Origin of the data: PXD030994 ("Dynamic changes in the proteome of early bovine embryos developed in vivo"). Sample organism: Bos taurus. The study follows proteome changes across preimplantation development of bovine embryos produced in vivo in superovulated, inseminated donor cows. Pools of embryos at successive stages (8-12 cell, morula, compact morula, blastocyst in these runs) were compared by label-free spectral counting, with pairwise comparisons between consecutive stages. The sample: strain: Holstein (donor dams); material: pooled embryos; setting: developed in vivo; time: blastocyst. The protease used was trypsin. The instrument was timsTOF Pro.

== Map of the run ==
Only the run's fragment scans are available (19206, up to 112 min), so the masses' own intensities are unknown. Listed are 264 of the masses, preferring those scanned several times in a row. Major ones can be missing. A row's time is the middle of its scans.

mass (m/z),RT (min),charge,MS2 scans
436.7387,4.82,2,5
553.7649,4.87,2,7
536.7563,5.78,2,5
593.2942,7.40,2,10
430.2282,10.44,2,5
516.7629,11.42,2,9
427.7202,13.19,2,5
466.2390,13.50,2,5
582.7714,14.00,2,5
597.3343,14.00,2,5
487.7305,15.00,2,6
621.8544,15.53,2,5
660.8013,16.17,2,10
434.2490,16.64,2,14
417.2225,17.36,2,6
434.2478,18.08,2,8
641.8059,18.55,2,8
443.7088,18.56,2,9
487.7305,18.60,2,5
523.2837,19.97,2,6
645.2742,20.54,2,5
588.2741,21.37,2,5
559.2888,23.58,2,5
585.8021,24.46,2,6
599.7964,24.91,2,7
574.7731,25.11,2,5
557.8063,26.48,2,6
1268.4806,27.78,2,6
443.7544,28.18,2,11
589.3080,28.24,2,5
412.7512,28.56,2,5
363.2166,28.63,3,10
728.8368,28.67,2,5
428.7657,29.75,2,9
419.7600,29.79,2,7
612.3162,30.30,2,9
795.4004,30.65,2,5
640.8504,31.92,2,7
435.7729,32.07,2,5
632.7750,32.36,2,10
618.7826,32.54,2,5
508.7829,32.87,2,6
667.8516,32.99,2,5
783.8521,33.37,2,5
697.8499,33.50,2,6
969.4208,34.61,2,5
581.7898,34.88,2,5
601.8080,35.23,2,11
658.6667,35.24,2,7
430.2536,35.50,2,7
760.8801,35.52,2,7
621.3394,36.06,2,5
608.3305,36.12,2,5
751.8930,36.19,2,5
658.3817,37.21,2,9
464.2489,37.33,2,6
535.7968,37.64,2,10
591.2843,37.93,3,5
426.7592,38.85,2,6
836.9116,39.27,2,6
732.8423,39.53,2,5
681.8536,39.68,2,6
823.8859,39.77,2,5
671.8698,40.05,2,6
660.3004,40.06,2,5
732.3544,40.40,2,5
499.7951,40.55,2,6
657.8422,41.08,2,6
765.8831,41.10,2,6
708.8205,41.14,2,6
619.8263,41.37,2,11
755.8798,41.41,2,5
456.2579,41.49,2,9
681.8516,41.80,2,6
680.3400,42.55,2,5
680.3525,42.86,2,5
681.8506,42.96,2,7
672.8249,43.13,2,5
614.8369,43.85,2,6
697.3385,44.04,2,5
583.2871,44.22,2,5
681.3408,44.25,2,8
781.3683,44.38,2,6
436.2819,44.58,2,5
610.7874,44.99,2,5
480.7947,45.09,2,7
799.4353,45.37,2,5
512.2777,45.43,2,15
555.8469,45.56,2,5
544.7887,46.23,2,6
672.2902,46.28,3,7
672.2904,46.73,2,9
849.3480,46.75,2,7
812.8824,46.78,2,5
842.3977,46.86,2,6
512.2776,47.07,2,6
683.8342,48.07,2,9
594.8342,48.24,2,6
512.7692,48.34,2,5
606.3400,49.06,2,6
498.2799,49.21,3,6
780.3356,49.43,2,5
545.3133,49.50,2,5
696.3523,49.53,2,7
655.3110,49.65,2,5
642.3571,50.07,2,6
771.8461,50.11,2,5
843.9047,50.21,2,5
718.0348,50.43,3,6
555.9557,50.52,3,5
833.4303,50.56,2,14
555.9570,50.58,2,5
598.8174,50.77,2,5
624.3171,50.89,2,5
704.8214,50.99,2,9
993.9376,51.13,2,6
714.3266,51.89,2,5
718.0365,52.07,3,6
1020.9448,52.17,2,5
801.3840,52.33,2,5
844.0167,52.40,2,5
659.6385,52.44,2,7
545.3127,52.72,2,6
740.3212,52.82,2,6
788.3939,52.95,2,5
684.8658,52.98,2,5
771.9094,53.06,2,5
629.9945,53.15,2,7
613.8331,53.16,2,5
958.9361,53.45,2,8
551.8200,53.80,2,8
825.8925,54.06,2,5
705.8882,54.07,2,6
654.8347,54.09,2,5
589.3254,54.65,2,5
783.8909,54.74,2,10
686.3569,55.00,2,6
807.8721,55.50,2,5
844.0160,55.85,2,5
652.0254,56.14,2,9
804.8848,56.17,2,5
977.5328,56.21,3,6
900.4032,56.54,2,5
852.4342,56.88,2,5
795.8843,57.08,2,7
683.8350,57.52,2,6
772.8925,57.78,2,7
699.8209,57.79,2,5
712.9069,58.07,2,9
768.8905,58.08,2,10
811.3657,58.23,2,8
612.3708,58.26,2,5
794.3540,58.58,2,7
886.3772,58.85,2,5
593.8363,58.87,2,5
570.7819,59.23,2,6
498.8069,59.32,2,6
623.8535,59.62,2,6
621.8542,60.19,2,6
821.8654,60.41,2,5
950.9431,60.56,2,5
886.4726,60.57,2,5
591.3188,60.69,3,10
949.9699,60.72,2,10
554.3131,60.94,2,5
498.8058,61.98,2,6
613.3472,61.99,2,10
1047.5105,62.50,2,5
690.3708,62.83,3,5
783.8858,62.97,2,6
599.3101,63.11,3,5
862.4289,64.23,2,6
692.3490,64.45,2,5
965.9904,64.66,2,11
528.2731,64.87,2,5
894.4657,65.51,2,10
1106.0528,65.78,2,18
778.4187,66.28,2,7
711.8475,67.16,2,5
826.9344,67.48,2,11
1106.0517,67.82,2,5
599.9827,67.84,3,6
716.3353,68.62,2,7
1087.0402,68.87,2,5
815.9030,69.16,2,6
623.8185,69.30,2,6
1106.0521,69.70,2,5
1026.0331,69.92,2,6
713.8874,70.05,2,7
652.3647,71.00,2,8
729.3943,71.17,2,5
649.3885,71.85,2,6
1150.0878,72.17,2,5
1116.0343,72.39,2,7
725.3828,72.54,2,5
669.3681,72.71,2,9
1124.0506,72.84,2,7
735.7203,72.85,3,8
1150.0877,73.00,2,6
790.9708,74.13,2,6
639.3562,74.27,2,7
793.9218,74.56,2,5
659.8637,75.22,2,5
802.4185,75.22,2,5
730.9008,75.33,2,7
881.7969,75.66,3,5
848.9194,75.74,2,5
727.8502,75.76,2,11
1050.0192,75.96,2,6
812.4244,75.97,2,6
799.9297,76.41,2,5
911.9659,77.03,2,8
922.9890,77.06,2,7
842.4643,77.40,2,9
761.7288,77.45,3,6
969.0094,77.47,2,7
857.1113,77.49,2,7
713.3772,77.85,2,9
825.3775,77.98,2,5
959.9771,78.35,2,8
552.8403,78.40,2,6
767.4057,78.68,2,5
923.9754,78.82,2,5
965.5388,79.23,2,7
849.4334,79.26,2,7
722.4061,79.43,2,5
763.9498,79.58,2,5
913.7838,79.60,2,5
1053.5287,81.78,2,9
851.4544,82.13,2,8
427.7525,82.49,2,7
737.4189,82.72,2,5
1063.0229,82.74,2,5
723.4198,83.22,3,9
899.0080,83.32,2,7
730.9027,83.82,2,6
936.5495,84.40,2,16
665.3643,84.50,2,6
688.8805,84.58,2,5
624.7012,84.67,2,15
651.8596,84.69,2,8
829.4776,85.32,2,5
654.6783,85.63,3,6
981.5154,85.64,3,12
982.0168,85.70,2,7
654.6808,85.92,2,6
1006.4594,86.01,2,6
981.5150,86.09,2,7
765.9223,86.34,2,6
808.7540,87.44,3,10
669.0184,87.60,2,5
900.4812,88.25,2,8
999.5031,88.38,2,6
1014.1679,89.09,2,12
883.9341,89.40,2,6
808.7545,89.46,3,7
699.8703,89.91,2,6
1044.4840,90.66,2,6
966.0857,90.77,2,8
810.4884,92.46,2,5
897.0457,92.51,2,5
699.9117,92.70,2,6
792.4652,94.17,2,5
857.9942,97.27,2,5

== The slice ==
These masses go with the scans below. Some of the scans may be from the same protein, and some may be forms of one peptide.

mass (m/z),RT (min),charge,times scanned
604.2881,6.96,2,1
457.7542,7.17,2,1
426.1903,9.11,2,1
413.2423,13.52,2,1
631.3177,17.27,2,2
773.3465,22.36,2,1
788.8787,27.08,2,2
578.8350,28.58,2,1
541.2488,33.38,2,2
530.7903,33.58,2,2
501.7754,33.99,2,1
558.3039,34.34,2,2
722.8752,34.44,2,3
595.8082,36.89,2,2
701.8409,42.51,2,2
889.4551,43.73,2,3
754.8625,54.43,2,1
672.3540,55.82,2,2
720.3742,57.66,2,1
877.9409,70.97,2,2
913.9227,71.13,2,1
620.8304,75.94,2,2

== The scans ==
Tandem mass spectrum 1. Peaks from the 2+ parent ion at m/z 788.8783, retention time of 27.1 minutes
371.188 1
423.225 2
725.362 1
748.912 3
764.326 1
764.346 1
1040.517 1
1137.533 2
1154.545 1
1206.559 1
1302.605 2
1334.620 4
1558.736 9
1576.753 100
Peak assignments:
precursor	1576.753
y12	1334.620
y3	423.225
b11-NH3	1137.533
b11	1154.545
y11	1206.559
y6	764.346
b3	371.188
Peptide: ELQAAGRSPEDFEK
Confidence in the match: probable

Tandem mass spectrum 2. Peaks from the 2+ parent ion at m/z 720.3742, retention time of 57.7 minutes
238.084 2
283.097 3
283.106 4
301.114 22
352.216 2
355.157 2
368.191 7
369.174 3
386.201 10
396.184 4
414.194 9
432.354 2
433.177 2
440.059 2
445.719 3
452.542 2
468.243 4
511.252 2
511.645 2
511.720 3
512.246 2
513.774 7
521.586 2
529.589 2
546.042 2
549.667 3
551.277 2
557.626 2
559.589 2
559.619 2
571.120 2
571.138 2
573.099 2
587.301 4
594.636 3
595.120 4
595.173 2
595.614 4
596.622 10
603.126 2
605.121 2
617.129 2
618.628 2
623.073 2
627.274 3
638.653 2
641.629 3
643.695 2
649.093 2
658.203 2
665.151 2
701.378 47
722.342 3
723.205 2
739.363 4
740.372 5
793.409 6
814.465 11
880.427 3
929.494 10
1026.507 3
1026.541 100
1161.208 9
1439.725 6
Peak assignments:
y9	1026.541
y6	701.378
b3	301.114
y7	814.465
y8	929.494
a4	386.201
b4	414.194
y9 2+	513.774
precursor	1439.725
b4-H2O	396.184
internal IPQE	468.243
b7	739.363
b3-H2O	283.106
y5-NH3	587.301
b7-NH3	722.342
b5	511.252
internal PDIPQ	551.277
Peptide: EGNLPDIPQELSK
Confidence in the match: probable

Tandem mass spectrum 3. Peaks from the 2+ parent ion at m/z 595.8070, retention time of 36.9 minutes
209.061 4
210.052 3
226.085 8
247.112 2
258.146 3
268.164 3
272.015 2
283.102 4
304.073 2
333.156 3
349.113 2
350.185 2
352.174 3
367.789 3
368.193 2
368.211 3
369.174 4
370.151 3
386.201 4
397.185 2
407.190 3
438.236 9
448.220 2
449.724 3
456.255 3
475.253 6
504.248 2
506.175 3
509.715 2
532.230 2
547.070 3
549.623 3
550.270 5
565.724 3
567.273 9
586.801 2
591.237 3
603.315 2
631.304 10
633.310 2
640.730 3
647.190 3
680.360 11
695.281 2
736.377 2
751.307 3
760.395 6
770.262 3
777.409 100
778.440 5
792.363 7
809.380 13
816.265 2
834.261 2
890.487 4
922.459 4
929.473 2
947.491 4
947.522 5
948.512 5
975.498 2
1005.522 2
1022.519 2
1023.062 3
Peak assignments:
y6	777.409
y5	680.360
internal PLEYQ	631.304
y4	567.273
y3	438.236
b2-H2O	226.085
y6-NH3	760.395
y8	947.522
y7	890.487
b3-H2O	283.102
y2-NH3	258.146
precursor-H2O 2+	586.801
Peptide: ENGLPLEYQK
Confidence in the match: confident
Likely co-fragmented peptide: PAVLGFEGSANK (2+, m/z 595.31): b3 268.164, y8 809.380, y9 922.459, b10 929.473

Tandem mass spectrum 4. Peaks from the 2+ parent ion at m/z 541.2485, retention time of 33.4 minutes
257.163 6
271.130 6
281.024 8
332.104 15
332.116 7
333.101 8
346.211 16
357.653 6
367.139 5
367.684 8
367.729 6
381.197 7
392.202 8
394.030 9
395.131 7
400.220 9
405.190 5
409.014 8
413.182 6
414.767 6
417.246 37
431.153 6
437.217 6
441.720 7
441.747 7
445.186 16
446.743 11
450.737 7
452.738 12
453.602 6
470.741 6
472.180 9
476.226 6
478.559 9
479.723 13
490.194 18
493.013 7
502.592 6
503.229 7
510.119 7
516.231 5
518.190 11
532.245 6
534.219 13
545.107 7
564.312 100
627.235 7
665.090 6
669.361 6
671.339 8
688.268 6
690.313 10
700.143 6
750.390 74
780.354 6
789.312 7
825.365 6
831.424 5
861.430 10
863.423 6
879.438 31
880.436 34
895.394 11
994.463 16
Peak assignments:
y5	564.312
y6	750.390
y4	417.246
y7 13C	880.436
y7	879.438
a4	490.194
y3	346.211
y8	994.463
b3	332.104
b4	518.190
y7-H2O	861.430
y4-NH3	400.220
b7-H2O	789.312
precursor-H2O 2+	532.245
internal DEW	431.153
y2-H2O	257.163
internal WFAA	476.226
internal WFA	405.190
Peptide: SDEWFAAQK
Confidence in the match: confident

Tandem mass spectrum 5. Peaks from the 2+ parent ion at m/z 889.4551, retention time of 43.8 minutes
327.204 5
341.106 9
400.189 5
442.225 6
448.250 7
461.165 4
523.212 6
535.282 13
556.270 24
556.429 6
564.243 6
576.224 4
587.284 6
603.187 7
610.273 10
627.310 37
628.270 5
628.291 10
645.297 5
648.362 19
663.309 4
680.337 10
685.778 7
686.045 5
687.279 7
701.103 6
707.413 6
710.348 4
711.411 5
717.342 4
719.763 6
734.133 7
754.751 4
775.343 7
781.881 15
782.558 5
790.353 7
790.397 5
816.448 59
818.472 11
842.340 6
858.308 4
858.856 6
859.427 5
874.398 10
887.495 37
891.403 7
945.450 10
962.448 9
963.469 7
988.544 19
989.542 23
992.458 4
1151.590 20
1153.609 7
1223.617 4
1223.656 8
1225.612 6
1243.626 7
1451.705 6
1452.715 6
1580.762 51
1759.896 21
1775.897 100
Peak assignments:
y8	816.448
y9	887.495
b6	627.310
b5	556.270
y10 13C	989.542
y11	1151.590
y6	648.362
y10	988.544
y15-NH3 2+	781.881
y5	535.282
b8-NH3	874.398
b9-NH3	945.450
b6-NH3	610.273
b9	962.448
b12	1243.626
b8	891.403
y4	448.250
b12-H2O	1225.612
y14 13C	1452.715
y14	1451.705
b3	327.204
y15 2+	790.397
y14-H2O 2+	717.342
Peptide: VVQNDAYTAPALSSSVR
Confidence in the match: confident

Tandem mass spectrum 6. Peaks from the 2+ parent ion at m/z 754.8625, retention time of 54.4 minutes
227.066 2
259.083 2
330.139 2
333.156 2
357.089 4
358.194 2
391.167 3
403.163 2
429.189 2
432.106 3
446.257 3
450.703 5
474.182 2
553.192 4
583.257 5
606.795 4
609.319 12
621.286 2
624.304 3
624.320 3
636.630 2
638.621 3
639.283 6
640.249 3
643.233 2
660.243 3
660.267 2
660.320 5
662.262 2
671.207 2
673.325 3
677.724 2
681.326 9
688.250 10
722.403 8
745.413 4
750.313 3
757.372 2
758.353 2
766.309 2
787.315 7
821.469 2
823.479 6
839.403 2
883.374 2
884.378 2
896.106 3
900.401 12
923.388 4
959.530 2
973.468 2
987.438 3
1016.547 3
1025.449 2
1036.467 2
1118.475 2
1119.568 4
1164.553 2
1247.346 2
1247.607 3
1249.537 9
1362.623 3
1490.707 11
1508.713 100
Peak assignments:
precursor	1508.713
y5	609.319
b8	900.401
b6	688.250
b11	1249.537
y12 2+	681.326
y6	722.403
b7	787.315
b8 2+	450.703
b12	1362.623
y11	1247.607
y11 2+	624.304
b3	391.167
y4	446.257
y3-NH3	358.194
y7	821.469
b8-NH3 13C	884.378
b8-NH3	883.374
Peptide: FNECGHVLYADIK
Confidence in the match: confident

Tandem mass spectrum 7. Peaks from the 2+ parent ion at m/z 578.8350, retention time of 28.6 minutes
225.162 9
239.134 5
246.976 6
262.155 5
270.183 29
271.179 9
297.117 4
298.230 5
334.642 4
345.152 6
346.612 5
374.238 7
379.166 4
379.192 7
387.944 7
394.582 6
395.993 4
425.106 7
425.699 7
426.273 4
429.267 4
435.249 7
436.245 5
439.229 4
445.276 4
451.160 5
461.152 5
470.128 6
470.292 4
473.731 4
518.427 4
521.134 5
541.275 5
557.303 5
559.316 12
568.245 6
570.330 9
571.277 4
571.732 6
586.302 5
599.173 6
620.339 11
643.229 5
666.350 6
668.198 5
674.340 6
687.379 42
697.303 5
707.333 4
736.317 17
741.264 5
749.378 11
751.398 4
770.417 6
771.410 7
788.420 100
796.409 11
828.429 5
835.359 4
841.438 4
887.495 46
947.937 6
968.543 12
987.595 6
Peak assignments:
y9	788.420
y10	887.495
y8	687.379
b3	270.183
y6	559.316
y11-H2O	968.543
precursor-NH3 2+	570.330
y4	374.238
y9-NH3	771.410
y10-H2O 2+	435.249
y9-H2O	770.417
b5	470.292
y5	445.276
Peptide: VAVVTGANAGIGK
Confidence in the match: confident

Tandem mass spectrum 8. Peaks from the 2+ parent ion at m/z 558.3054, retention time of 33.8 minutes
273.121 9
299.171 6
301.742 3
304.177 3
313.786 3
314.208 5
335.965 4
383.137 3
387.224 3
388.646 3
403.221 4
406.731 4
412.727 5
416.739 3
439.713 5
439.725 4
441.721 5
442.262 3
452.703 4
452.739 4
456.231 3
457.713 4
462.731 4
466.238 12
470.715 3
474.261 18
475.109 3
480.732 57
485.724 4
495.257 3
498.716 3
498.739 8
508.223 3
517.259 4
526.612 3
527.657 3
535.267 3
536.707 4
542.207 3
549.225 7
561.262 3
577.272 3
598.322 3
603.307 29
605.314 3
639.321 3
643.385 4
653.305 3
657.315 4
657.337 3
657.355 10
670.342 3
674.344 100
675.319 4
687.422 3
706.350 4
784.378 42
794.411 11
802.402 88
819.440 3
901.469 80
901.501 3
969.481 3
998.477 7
Peak assignments:
y6	674.344
y7	802.402
y8	901.469
y5	603.307
y4	474.261
y2-NH3	273.121
internal VQA	299.171
b3	314.208
y6-NH3	657.315
b4	442.262
Peptide: TLVQAEALDR
Confidence in the match: confident

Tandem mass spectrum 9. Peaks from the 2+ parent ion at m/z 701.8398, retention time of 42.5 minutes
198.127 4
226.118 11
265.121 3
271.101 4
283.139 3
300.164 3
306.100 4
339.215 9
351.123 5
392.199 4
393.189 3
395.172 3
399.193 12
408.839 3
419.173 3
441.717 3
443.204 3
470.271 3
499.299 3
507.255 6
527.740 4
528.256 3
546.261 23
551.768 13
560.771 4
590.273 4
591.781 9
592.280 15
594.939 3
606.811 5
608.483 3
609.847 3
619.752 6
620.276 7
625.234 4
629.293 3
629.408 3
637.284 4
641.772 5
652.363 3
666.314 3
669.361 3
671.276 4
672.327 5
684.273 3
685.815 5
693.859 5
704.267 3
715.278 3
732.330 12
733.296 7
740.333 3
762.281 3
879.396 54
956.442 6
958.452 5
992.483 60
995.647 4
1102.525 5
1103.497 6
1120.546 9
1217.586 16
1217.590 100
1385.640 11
Peak assignments:
y10	1217.590
y8	992.483
y7	879.396
y4	546.261
y9-H2O 2+	551.768
y6	732.330
y3	399.193
internal PQ	226.118
y9	1120.546
b11-NH3 2+	620.276
y9-NH3	1103.497
b5-NH3	507.255
y9-H2O	1102.525
y9 2+	560.771
b4-H2O	393.189
y11 2+	666.314
b3	283.139
y4-H2O	528.256
Peptide: ANPQLFADFHDK
Confidence in the match: confident

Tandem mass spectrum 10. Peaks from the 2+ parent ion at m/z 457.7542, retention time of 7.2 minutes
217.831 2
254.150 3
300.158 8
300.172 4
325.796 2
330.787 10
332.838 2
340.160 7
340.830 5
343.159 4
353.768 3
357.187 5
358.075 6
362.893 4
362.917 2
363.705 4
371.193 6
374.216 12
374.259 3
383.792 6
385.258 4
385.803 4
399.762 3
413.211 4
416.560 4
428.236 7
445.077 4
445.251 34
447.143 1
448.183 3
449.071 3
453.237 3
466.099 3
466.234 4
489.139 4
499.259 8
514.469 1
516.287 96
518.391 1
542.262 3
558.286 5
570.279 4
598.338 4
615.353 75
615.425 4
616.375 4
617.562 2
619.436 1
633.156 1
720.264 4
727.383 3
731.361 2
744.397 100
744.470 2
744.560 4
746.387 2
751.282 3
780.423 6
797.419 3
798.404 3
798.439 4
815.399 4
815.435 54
Peak assignments:
y7	744.397
y5	516.287
y6	615.353
y8	815.435
y4	445.251
y3	374.216
y5-NH3	499.259
b3	300.158
internal AEVA	371.193
y3-NH3	357.187
y6-NH3	598.338
y8-NH3	798.404
y8-H2O	797.419
Peptide: VAEVAAQAR
Confidence in the match: confident

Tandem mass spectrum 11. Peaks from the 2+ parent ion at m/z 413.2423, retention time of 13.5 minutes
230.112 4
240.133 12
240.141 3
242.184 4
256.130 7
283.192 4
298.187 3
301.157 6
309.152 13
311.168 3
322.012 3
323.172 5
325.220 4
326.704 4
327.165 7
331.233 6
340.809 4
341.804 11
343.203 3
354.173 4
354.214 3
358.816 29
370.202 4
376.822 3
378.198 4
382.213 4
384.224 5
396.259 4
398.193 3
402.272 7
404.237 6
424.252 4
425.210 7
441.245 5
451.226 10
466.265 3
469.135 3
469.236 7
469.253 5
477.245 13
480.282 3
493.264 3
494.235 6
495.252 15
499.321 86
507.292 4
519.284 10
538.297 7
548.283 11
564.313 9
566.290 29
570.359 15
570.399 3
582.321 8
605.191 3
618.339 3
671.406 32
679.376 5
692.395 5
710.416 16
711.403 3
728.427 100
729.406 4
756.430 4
Peak assignments:
y5	499.321
b7	566.290
b6	495.252
b4-H2O	309.152
b6-H2O	477.245
internal AAP	240.133
b7-H2O	548.283
y4	402.272
a7	538.297
b4	327.165
y3	331.233
precursor-H2O 2+	404.237
b8	679.376
b3	230.112
y2-H2O	242.184
Peptide: SAAPPAALK
Confidence in the match: probable

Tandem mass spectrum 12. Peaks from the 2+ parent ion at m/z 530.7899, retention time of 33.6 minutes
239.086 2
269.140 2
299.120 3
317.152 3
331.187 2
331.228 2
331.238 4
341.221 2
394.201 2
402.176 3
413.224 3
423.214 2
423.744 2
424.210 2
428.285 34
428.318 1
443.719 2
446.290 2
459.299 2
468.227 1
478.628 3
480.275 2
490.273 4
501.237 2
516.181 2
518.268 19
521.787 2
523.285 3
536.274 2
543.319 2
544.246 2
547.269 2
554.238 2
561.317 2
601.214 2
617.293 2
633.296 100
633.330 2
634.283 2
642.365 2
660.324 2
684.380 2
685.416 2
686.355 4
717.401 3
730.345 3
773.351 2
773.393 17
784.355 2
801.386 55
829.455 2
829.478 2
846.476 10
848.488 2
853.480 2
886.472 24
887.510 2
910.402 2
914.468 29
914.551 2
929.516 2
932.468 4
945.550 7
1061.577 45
Peak assignments:
b5	633.296
b7	801.386
y4	428.285
b8	914.468
a8	886.472
b4	518.268
a7	773.393
y7	846.476
y8	945.550
a4	490.273
y3	331.238
b6	730.345
b5 2+	317.152
y5	543.319
y7 2+	423.744
y7-NH3	829.455
b4-NH3	501.237
precursor-H2O 2+	521.787
b7-NH3	784.355
Peptide: DVFRDPALK
Confidence in the match: confident

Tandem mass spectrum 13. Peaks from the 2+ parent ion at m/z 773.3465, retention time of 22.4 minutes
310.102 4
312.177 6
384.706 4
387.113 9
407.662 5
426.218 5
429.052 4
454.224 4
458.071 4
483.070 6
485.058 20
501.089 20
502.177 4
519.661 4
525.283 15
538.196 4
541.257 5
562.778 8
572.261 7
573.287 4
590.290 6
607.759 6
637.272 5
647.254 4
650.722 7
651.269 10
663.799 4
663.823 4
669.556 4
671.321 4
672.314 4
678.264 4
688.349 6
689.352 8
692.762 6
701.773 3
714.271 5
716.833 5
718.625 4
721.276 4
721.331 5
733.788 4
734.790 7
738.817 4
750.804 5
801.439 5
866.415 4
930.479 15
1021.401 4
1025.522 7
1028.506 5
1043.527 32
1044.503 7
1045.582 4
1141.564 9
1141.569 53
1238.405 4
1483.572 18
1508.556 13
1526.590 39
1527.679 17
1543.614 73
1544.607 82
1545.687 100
Peak assignments:
precursor	1545.687
y9	1141.569
y4	525.283
y7	930.479
b4-H2O	387.113
y9-NH3 2+	562.778
y8	1044.503
y2	312.177
y5	688.349
y3	426.218
y6	801.439
y11-NH3 2+	663.799
y11 2+	672.314
b9	1021.401
y5-NH3	671.321
b5	502.177
Peptide: DSSDPNELYVNHR
Confidence in the match: confident

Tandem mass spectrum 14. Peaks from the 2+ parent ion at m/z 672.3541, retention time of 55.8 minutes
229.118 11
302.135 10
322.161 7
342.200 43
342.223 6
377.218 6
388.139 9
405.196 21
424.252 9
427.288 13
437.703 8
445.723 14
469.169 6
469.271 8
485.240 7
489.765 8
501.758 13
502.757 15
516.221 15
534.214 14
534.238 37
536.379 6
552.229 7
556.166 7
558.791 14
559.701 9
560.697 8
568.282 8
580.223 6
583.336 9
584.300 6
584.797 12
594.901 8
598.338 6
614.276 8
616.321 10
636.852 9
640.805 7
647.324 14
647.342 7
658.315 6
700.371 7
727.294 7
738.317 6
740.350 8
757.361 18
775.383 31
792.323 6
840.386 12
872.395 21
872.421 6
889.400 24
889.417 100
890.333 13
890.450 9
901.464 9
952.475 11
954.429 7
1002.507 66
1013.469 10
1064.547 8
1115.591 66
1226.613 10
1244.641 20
Peak assignments:
y7	889.417
y8	1002.507
y9	1115.591
b3	342.200
y4	534.238
y6	775.383
y3	405.196
y7-NH3	872.395
y10	1244.641
y6-H2O	757.361
y5	647.324
y8 2+	501.758
b2	229.118
y10-H2O	1226.613
Peptide: VELLNQLEEEK
Confidence in the match: confident

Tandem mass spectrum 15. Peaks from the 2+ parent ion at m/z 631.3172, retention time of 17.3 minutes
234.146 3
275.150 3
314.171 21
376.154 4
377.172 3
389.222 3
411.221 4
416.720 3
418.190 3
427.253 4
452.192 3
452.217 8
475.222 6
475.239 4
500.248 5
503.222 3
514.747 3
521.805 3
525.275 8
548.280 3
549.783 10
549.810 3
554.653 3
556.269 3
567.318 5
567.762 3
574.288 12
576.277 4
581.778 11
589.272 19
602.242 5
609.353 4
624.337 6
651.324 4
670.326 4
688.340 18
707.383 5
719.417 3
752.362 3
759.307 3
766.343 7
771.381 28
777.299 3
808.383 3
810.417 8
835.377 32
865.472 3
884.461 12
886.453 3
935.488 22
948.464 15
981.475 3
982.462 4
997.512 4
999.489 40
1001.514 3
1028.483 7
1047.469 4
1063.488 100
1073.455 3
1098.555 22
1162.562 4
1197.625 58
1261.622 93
Peak assignments:
y9	1063.488
precursor	1261.622
y9-CH4SO	999.489
y7	835.377
y7-CH4SO	771.381
y10-CH4SO	1098.555
b3	314.171
y5	589.272
y6	688.340
y8	948.464
y8-CH4SO	884.461
b5	574.288
y10 2+	581.778
y10-CH4SO 2+	549.783
y5-CH4SO	525.275
b7	810.417
y4	452.217
b9	1028.483
internal VDLM(+15.99)	475.222
y6-H2O	670.326
internal DLM(+15.99)	376.154
b4	427.253
y10	1162.562
b9 2+	514.747
b5-H2O	556.269
y7 2+	418.190
y2	234.146
Peptide: VVDLM(+15.99)VHM(+15.99)ASK
Confidence in the match: confident

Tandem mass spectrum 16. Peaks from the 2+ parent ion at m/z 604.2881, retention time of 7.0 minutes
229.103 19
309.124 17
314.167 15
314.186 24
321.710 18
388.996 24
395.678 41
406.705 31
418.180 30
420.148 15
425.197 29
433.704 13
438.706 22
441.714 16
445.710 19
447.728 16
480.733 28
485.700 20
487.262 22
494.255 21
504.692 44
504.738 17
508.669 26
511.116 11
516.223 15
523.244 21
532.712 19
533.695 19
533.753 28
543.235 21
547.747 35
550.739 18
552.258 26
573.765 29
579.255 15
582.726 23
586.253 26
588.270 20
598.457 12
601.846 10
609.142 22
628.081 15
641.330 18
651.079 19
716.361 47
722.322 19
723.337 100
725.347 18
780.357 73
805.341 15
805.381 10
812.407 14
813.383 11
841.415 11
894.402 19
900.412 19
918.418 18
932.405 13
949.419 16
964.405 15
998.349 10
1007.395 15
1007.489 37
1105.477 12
Peak assignments:
y6	723.337
y7	780.357
y7-CH4SO	716.361
y9	1007.489
y8	894.402
b3	314.167
Peptide: AEINGTAQTM(+15.99)R
Confidence in the match: probable

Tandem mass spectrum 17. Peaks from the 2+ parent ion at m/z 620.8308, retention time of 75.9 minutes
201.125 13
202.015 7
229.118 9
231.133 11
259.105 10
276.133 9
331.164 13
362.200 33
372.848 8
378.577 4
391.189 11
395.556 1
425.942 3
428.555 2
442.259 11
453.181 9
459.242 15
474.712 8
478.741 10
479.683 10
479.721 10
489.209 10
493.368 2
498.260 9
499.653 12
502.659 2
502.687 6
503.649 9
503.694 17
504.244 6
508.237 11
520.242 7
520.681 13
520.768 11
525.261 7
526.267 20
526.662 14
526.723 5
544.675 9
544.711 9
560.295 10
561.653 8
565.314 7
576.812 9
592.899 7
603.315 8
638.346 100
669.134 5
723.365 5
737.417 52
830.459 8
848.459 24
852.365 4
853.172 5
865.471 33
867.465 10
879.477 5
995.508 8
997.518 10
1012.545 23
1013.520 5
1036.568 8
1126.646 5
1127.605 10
Peak assignments:
y5	638.346
y6	737.417
y3	362.200
y7	865.471
y7-NH3	848.459
y8	1012.545
a2	201.125
y4-NH3	508.237
y2-NH3	231.133
internal FQ	276.133
b2	229.118
y8-NH3 2+	498.260
b5	603.315
y8-NH3	995.508
y4	525.261
b4	504.244
b7	879.477
Peptide: DLFQVIYNTK
Confidence in the match: confident

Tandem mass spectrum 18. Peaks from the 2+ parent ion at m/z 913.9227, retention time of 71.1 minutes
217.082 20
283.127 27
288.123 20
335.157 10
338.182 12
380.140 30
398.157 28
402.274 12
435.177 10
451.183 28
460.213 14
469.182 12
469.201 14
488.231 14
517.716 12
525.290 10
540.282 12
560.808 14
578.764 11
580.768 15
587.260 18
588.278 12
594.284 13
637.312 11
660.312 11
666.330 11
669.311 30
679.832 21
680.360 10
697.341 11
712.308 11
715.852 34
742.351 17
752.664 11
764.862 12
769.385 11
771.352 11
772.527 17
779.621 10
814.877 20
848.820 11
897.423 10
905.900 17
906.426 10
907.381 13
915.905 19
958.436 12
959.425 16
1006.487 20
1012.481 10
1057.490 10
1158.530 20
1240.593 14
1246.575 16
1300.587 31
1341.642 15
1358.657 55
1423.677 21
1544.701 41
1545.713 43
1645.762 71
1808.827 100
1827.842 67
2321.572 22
Peak assignments:
b15	1645.762
b12	1358.657
b14 13C	1545.713
b14	1544.701
y6	669.311
y3-H2O	380.140
y3	398.157
y4-H2O	451.183
y2	283.127
b12 2+	679.832
b2	217.082
b10	1158.530
b15-NH3 2+	814.877
y9	1006.487
b5	587.260
b12-NH3	1341.642
y4	469.201
y11	1240.593
internal HVT	338.182
b8	958.436
b9	1057.490
Peptide: SELEQSFHVTSLADTY
Confidence in the match: confident

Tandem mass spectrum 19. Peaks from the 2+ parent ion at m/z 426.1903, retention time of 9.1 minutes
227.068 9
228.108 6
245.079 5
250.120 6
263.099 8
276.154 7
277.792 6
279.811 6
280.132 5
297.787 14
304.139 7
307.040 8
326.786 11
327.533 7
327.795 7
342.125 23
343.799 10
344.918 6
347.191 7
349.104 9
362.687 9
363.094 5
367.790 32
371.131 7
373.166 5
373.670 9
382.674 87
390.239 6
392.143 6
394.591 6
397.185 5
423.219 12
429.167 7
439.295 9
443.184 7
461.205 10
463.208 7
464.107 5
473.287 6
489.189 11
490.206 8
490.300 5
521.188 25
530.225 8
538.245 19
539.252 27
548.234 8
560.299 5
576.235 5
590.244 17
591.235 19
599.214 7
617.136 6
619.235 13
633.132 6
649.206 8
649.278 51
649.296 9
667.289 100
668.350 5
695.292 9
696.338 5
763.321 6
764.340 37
Relative to scan 1, this peptide measures about 725.38 Da lighter. The peaks in common include scan 1's y3 and y6. Moved by the same mass: that scan's b11 to 429.167 (b4 here).
Peak assignments:
y5	667.289
y6 2+	382.674
y5-H2O	649.278
y6	764.340
internal EDFE	521.188
internal PED	342.125
y4	538.245
y3	423.219
y6-H2O 2+	373.670
internal DF	263.099
a5	548.234
y2	276.154
b4	429.167
internal EDF	392.143
b5	576.235
Peptide: SPEDFEK
Confidence in the match: confident

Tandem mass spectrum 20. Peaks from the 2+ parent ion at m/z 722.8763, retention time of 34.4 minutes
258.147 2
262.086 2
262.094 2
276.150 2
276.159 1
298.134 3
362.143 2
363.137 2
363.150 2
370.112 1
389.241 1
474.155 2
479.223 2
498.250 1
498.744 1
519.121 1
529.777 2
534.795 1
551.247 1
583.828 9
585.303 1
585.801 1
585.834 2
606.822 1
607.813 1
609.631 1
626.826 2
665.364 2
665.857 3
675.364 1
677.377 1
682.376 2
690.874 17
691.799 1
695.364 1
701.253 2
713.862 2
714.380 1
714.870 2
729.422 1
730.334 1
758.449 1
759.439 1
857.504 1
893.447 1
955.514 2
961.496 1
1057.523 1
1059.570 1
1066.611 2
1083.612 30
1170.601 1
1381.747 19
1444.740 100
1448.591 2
Peak assignments:
precursor	1444.740
y9	1083.612
precursor-CH4SO 2+	690.874
b8 2+	479.223
y11 2+	665.364
y2-H2O	258.147
precursor-H2O 2+	713.862
b3	362.143
y6	758.449
b10 2+ 13C	585.801
b8-CH4SO	893.447
y10-H2O 2+	606.822
b10 2+	585.303
y7	857.504
y2	276.159
y3	389.241
Peptide: DVM(+15.99)PEVNRVLEK
Confidence in the match: confident

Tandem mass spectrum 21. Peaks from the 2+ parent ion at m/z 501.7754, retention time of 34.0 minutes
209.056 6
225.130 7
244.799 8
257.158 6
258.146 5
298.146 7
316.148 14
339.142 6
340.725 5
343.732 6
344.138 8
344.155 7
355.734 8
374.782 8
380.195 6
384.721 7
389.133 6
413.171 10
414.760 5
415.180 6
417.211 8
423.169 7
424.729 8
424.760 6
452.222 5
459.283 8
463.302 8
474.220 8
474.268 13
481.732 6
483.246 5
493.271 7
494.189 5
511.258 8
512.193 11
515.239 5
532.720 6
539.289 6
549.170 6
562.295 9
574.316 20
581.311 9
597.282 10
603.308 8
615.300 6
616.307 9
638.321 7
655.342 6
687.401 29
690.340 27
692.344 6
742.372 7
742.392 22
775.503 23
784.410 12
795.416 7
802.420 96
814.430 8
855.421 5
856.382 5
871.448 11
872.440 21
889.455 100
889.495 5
Peak assignments:
y8	889.455
y7	802.420
y6	687.401
y8-NH3	872.440
y5	574.316
b3	316.148
y7-H2O	784.410
y8-H2O	871.448
b6-H2O	597.282
y4	459.283
b6	615.300
internal DLDA	415.180
y2-H2O	257.158
y2-NH3	258.146
Peptide: LSDLDALQK
Confidence in the match: confident

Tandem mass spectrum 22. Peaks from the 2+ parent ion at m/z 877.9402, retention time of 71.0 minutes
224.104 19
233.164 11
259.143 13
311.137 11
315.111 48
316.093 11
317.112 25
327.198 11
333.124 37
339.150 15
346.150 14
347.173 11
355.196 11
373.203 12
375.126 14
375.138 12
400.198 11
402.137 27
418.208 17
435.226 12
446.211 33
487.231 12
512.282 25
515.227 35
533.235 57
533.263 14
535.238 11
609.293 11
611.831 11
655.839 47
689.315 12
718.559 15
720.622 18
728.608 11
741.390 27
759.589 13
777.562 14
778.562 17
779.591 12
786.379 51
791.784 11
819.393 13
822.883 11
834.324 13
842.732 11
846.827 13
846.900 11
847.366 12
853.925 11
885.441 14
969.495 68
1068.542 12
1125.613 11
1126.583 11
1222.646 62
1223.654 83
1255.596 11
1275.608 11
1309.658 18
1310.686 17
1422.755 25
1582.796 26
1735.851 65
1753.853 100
Peak assignments:
y11 13C	1223.654
y8	969.495
y11	1222.646
b5	533.235
b8	786.379
b3-H2O	315.111
b3	333.124
b5-H2O	515.227
b4	446.211
y6	741.390
y14	1582.796
y13	1422.755
y4	512.282
y12	1309.658
a4	418.208
b9	885.441
y11 2+	611.831
y10	1125.613
internal ISPG	355.196
Peptide: ATC(+57.02)ISPGVVETQFAFK
Confidence in the match: confident

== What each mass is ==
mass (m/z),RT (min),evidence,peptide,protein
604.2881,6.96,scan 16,AEINGTAQTM(+15.99)R,NLRP14
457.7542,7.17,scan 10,VAEVAAQAR,MATN4
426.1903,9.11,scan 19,SPEDFEK,GPI
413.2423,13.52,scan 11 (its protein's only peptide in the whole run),SAAPPAALK,DTX4 (rests on one peptide)
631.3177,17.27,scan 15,VVDLM(+15.99)VHM(+15.99)ASK,GAPDH
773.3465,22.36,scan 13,DSSDPNELYVNHR,POLR1C
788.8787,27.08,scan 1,ELQAAGRSPEDFEK,GPI
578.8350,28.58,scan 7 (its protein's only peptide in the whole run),VAVVTGANAGIGK,RDH11 (rests on one peptide)
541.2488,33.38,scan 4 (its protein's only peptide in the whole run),SDEWFAAQK,GLOD4 (rests on one peptide)
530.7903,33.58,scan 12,DVFRDPALK,RPL27
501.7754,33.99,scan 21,LSDLDALQK,CLIP1
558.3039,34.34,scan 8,TLVQAEALDR,AK4
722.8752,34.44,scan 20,DVM(+15.99)PEVNRVLEK,GPI
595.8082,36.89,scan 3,ENGLPLEYQK,GGCT
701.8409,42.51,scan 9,ANPQLFADFHDK,SALL4
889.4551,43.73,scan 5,VVQNDAYTAPALSSSVR,POLDIP3
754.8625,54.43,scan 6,FNECGHVLYADIK,HNRNPM
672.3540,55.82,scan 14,VELLNQLEEEK,CLIP1
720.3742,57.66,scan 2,EGNLPDIPQELSK,WEE2
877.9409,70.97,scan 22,ATC(+57.02)ISPGVVETQFAFK,DHRS11
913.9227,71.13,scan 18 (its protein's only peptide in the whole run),SELEQSFHVTSLADTY,MANBA (rests on one peptide)
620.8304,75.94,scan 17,DLFQVIYNTK,DAB2

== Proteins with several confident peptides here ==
- Scans 1, 19 and 20: 3 peptides of Glucose-6-phosphate isomerase (GPI, Q3ZBD7). These scans cover residues 117-128 and 448-461 of its 557 residues.
- Scans 14 and 21: 2 peptides of CAP-Gly domain containing linker protein 1 (CLIP1, A0A3Q1MMB2). These scans cover residues 425-435 and 762-770 of its 2215 residues.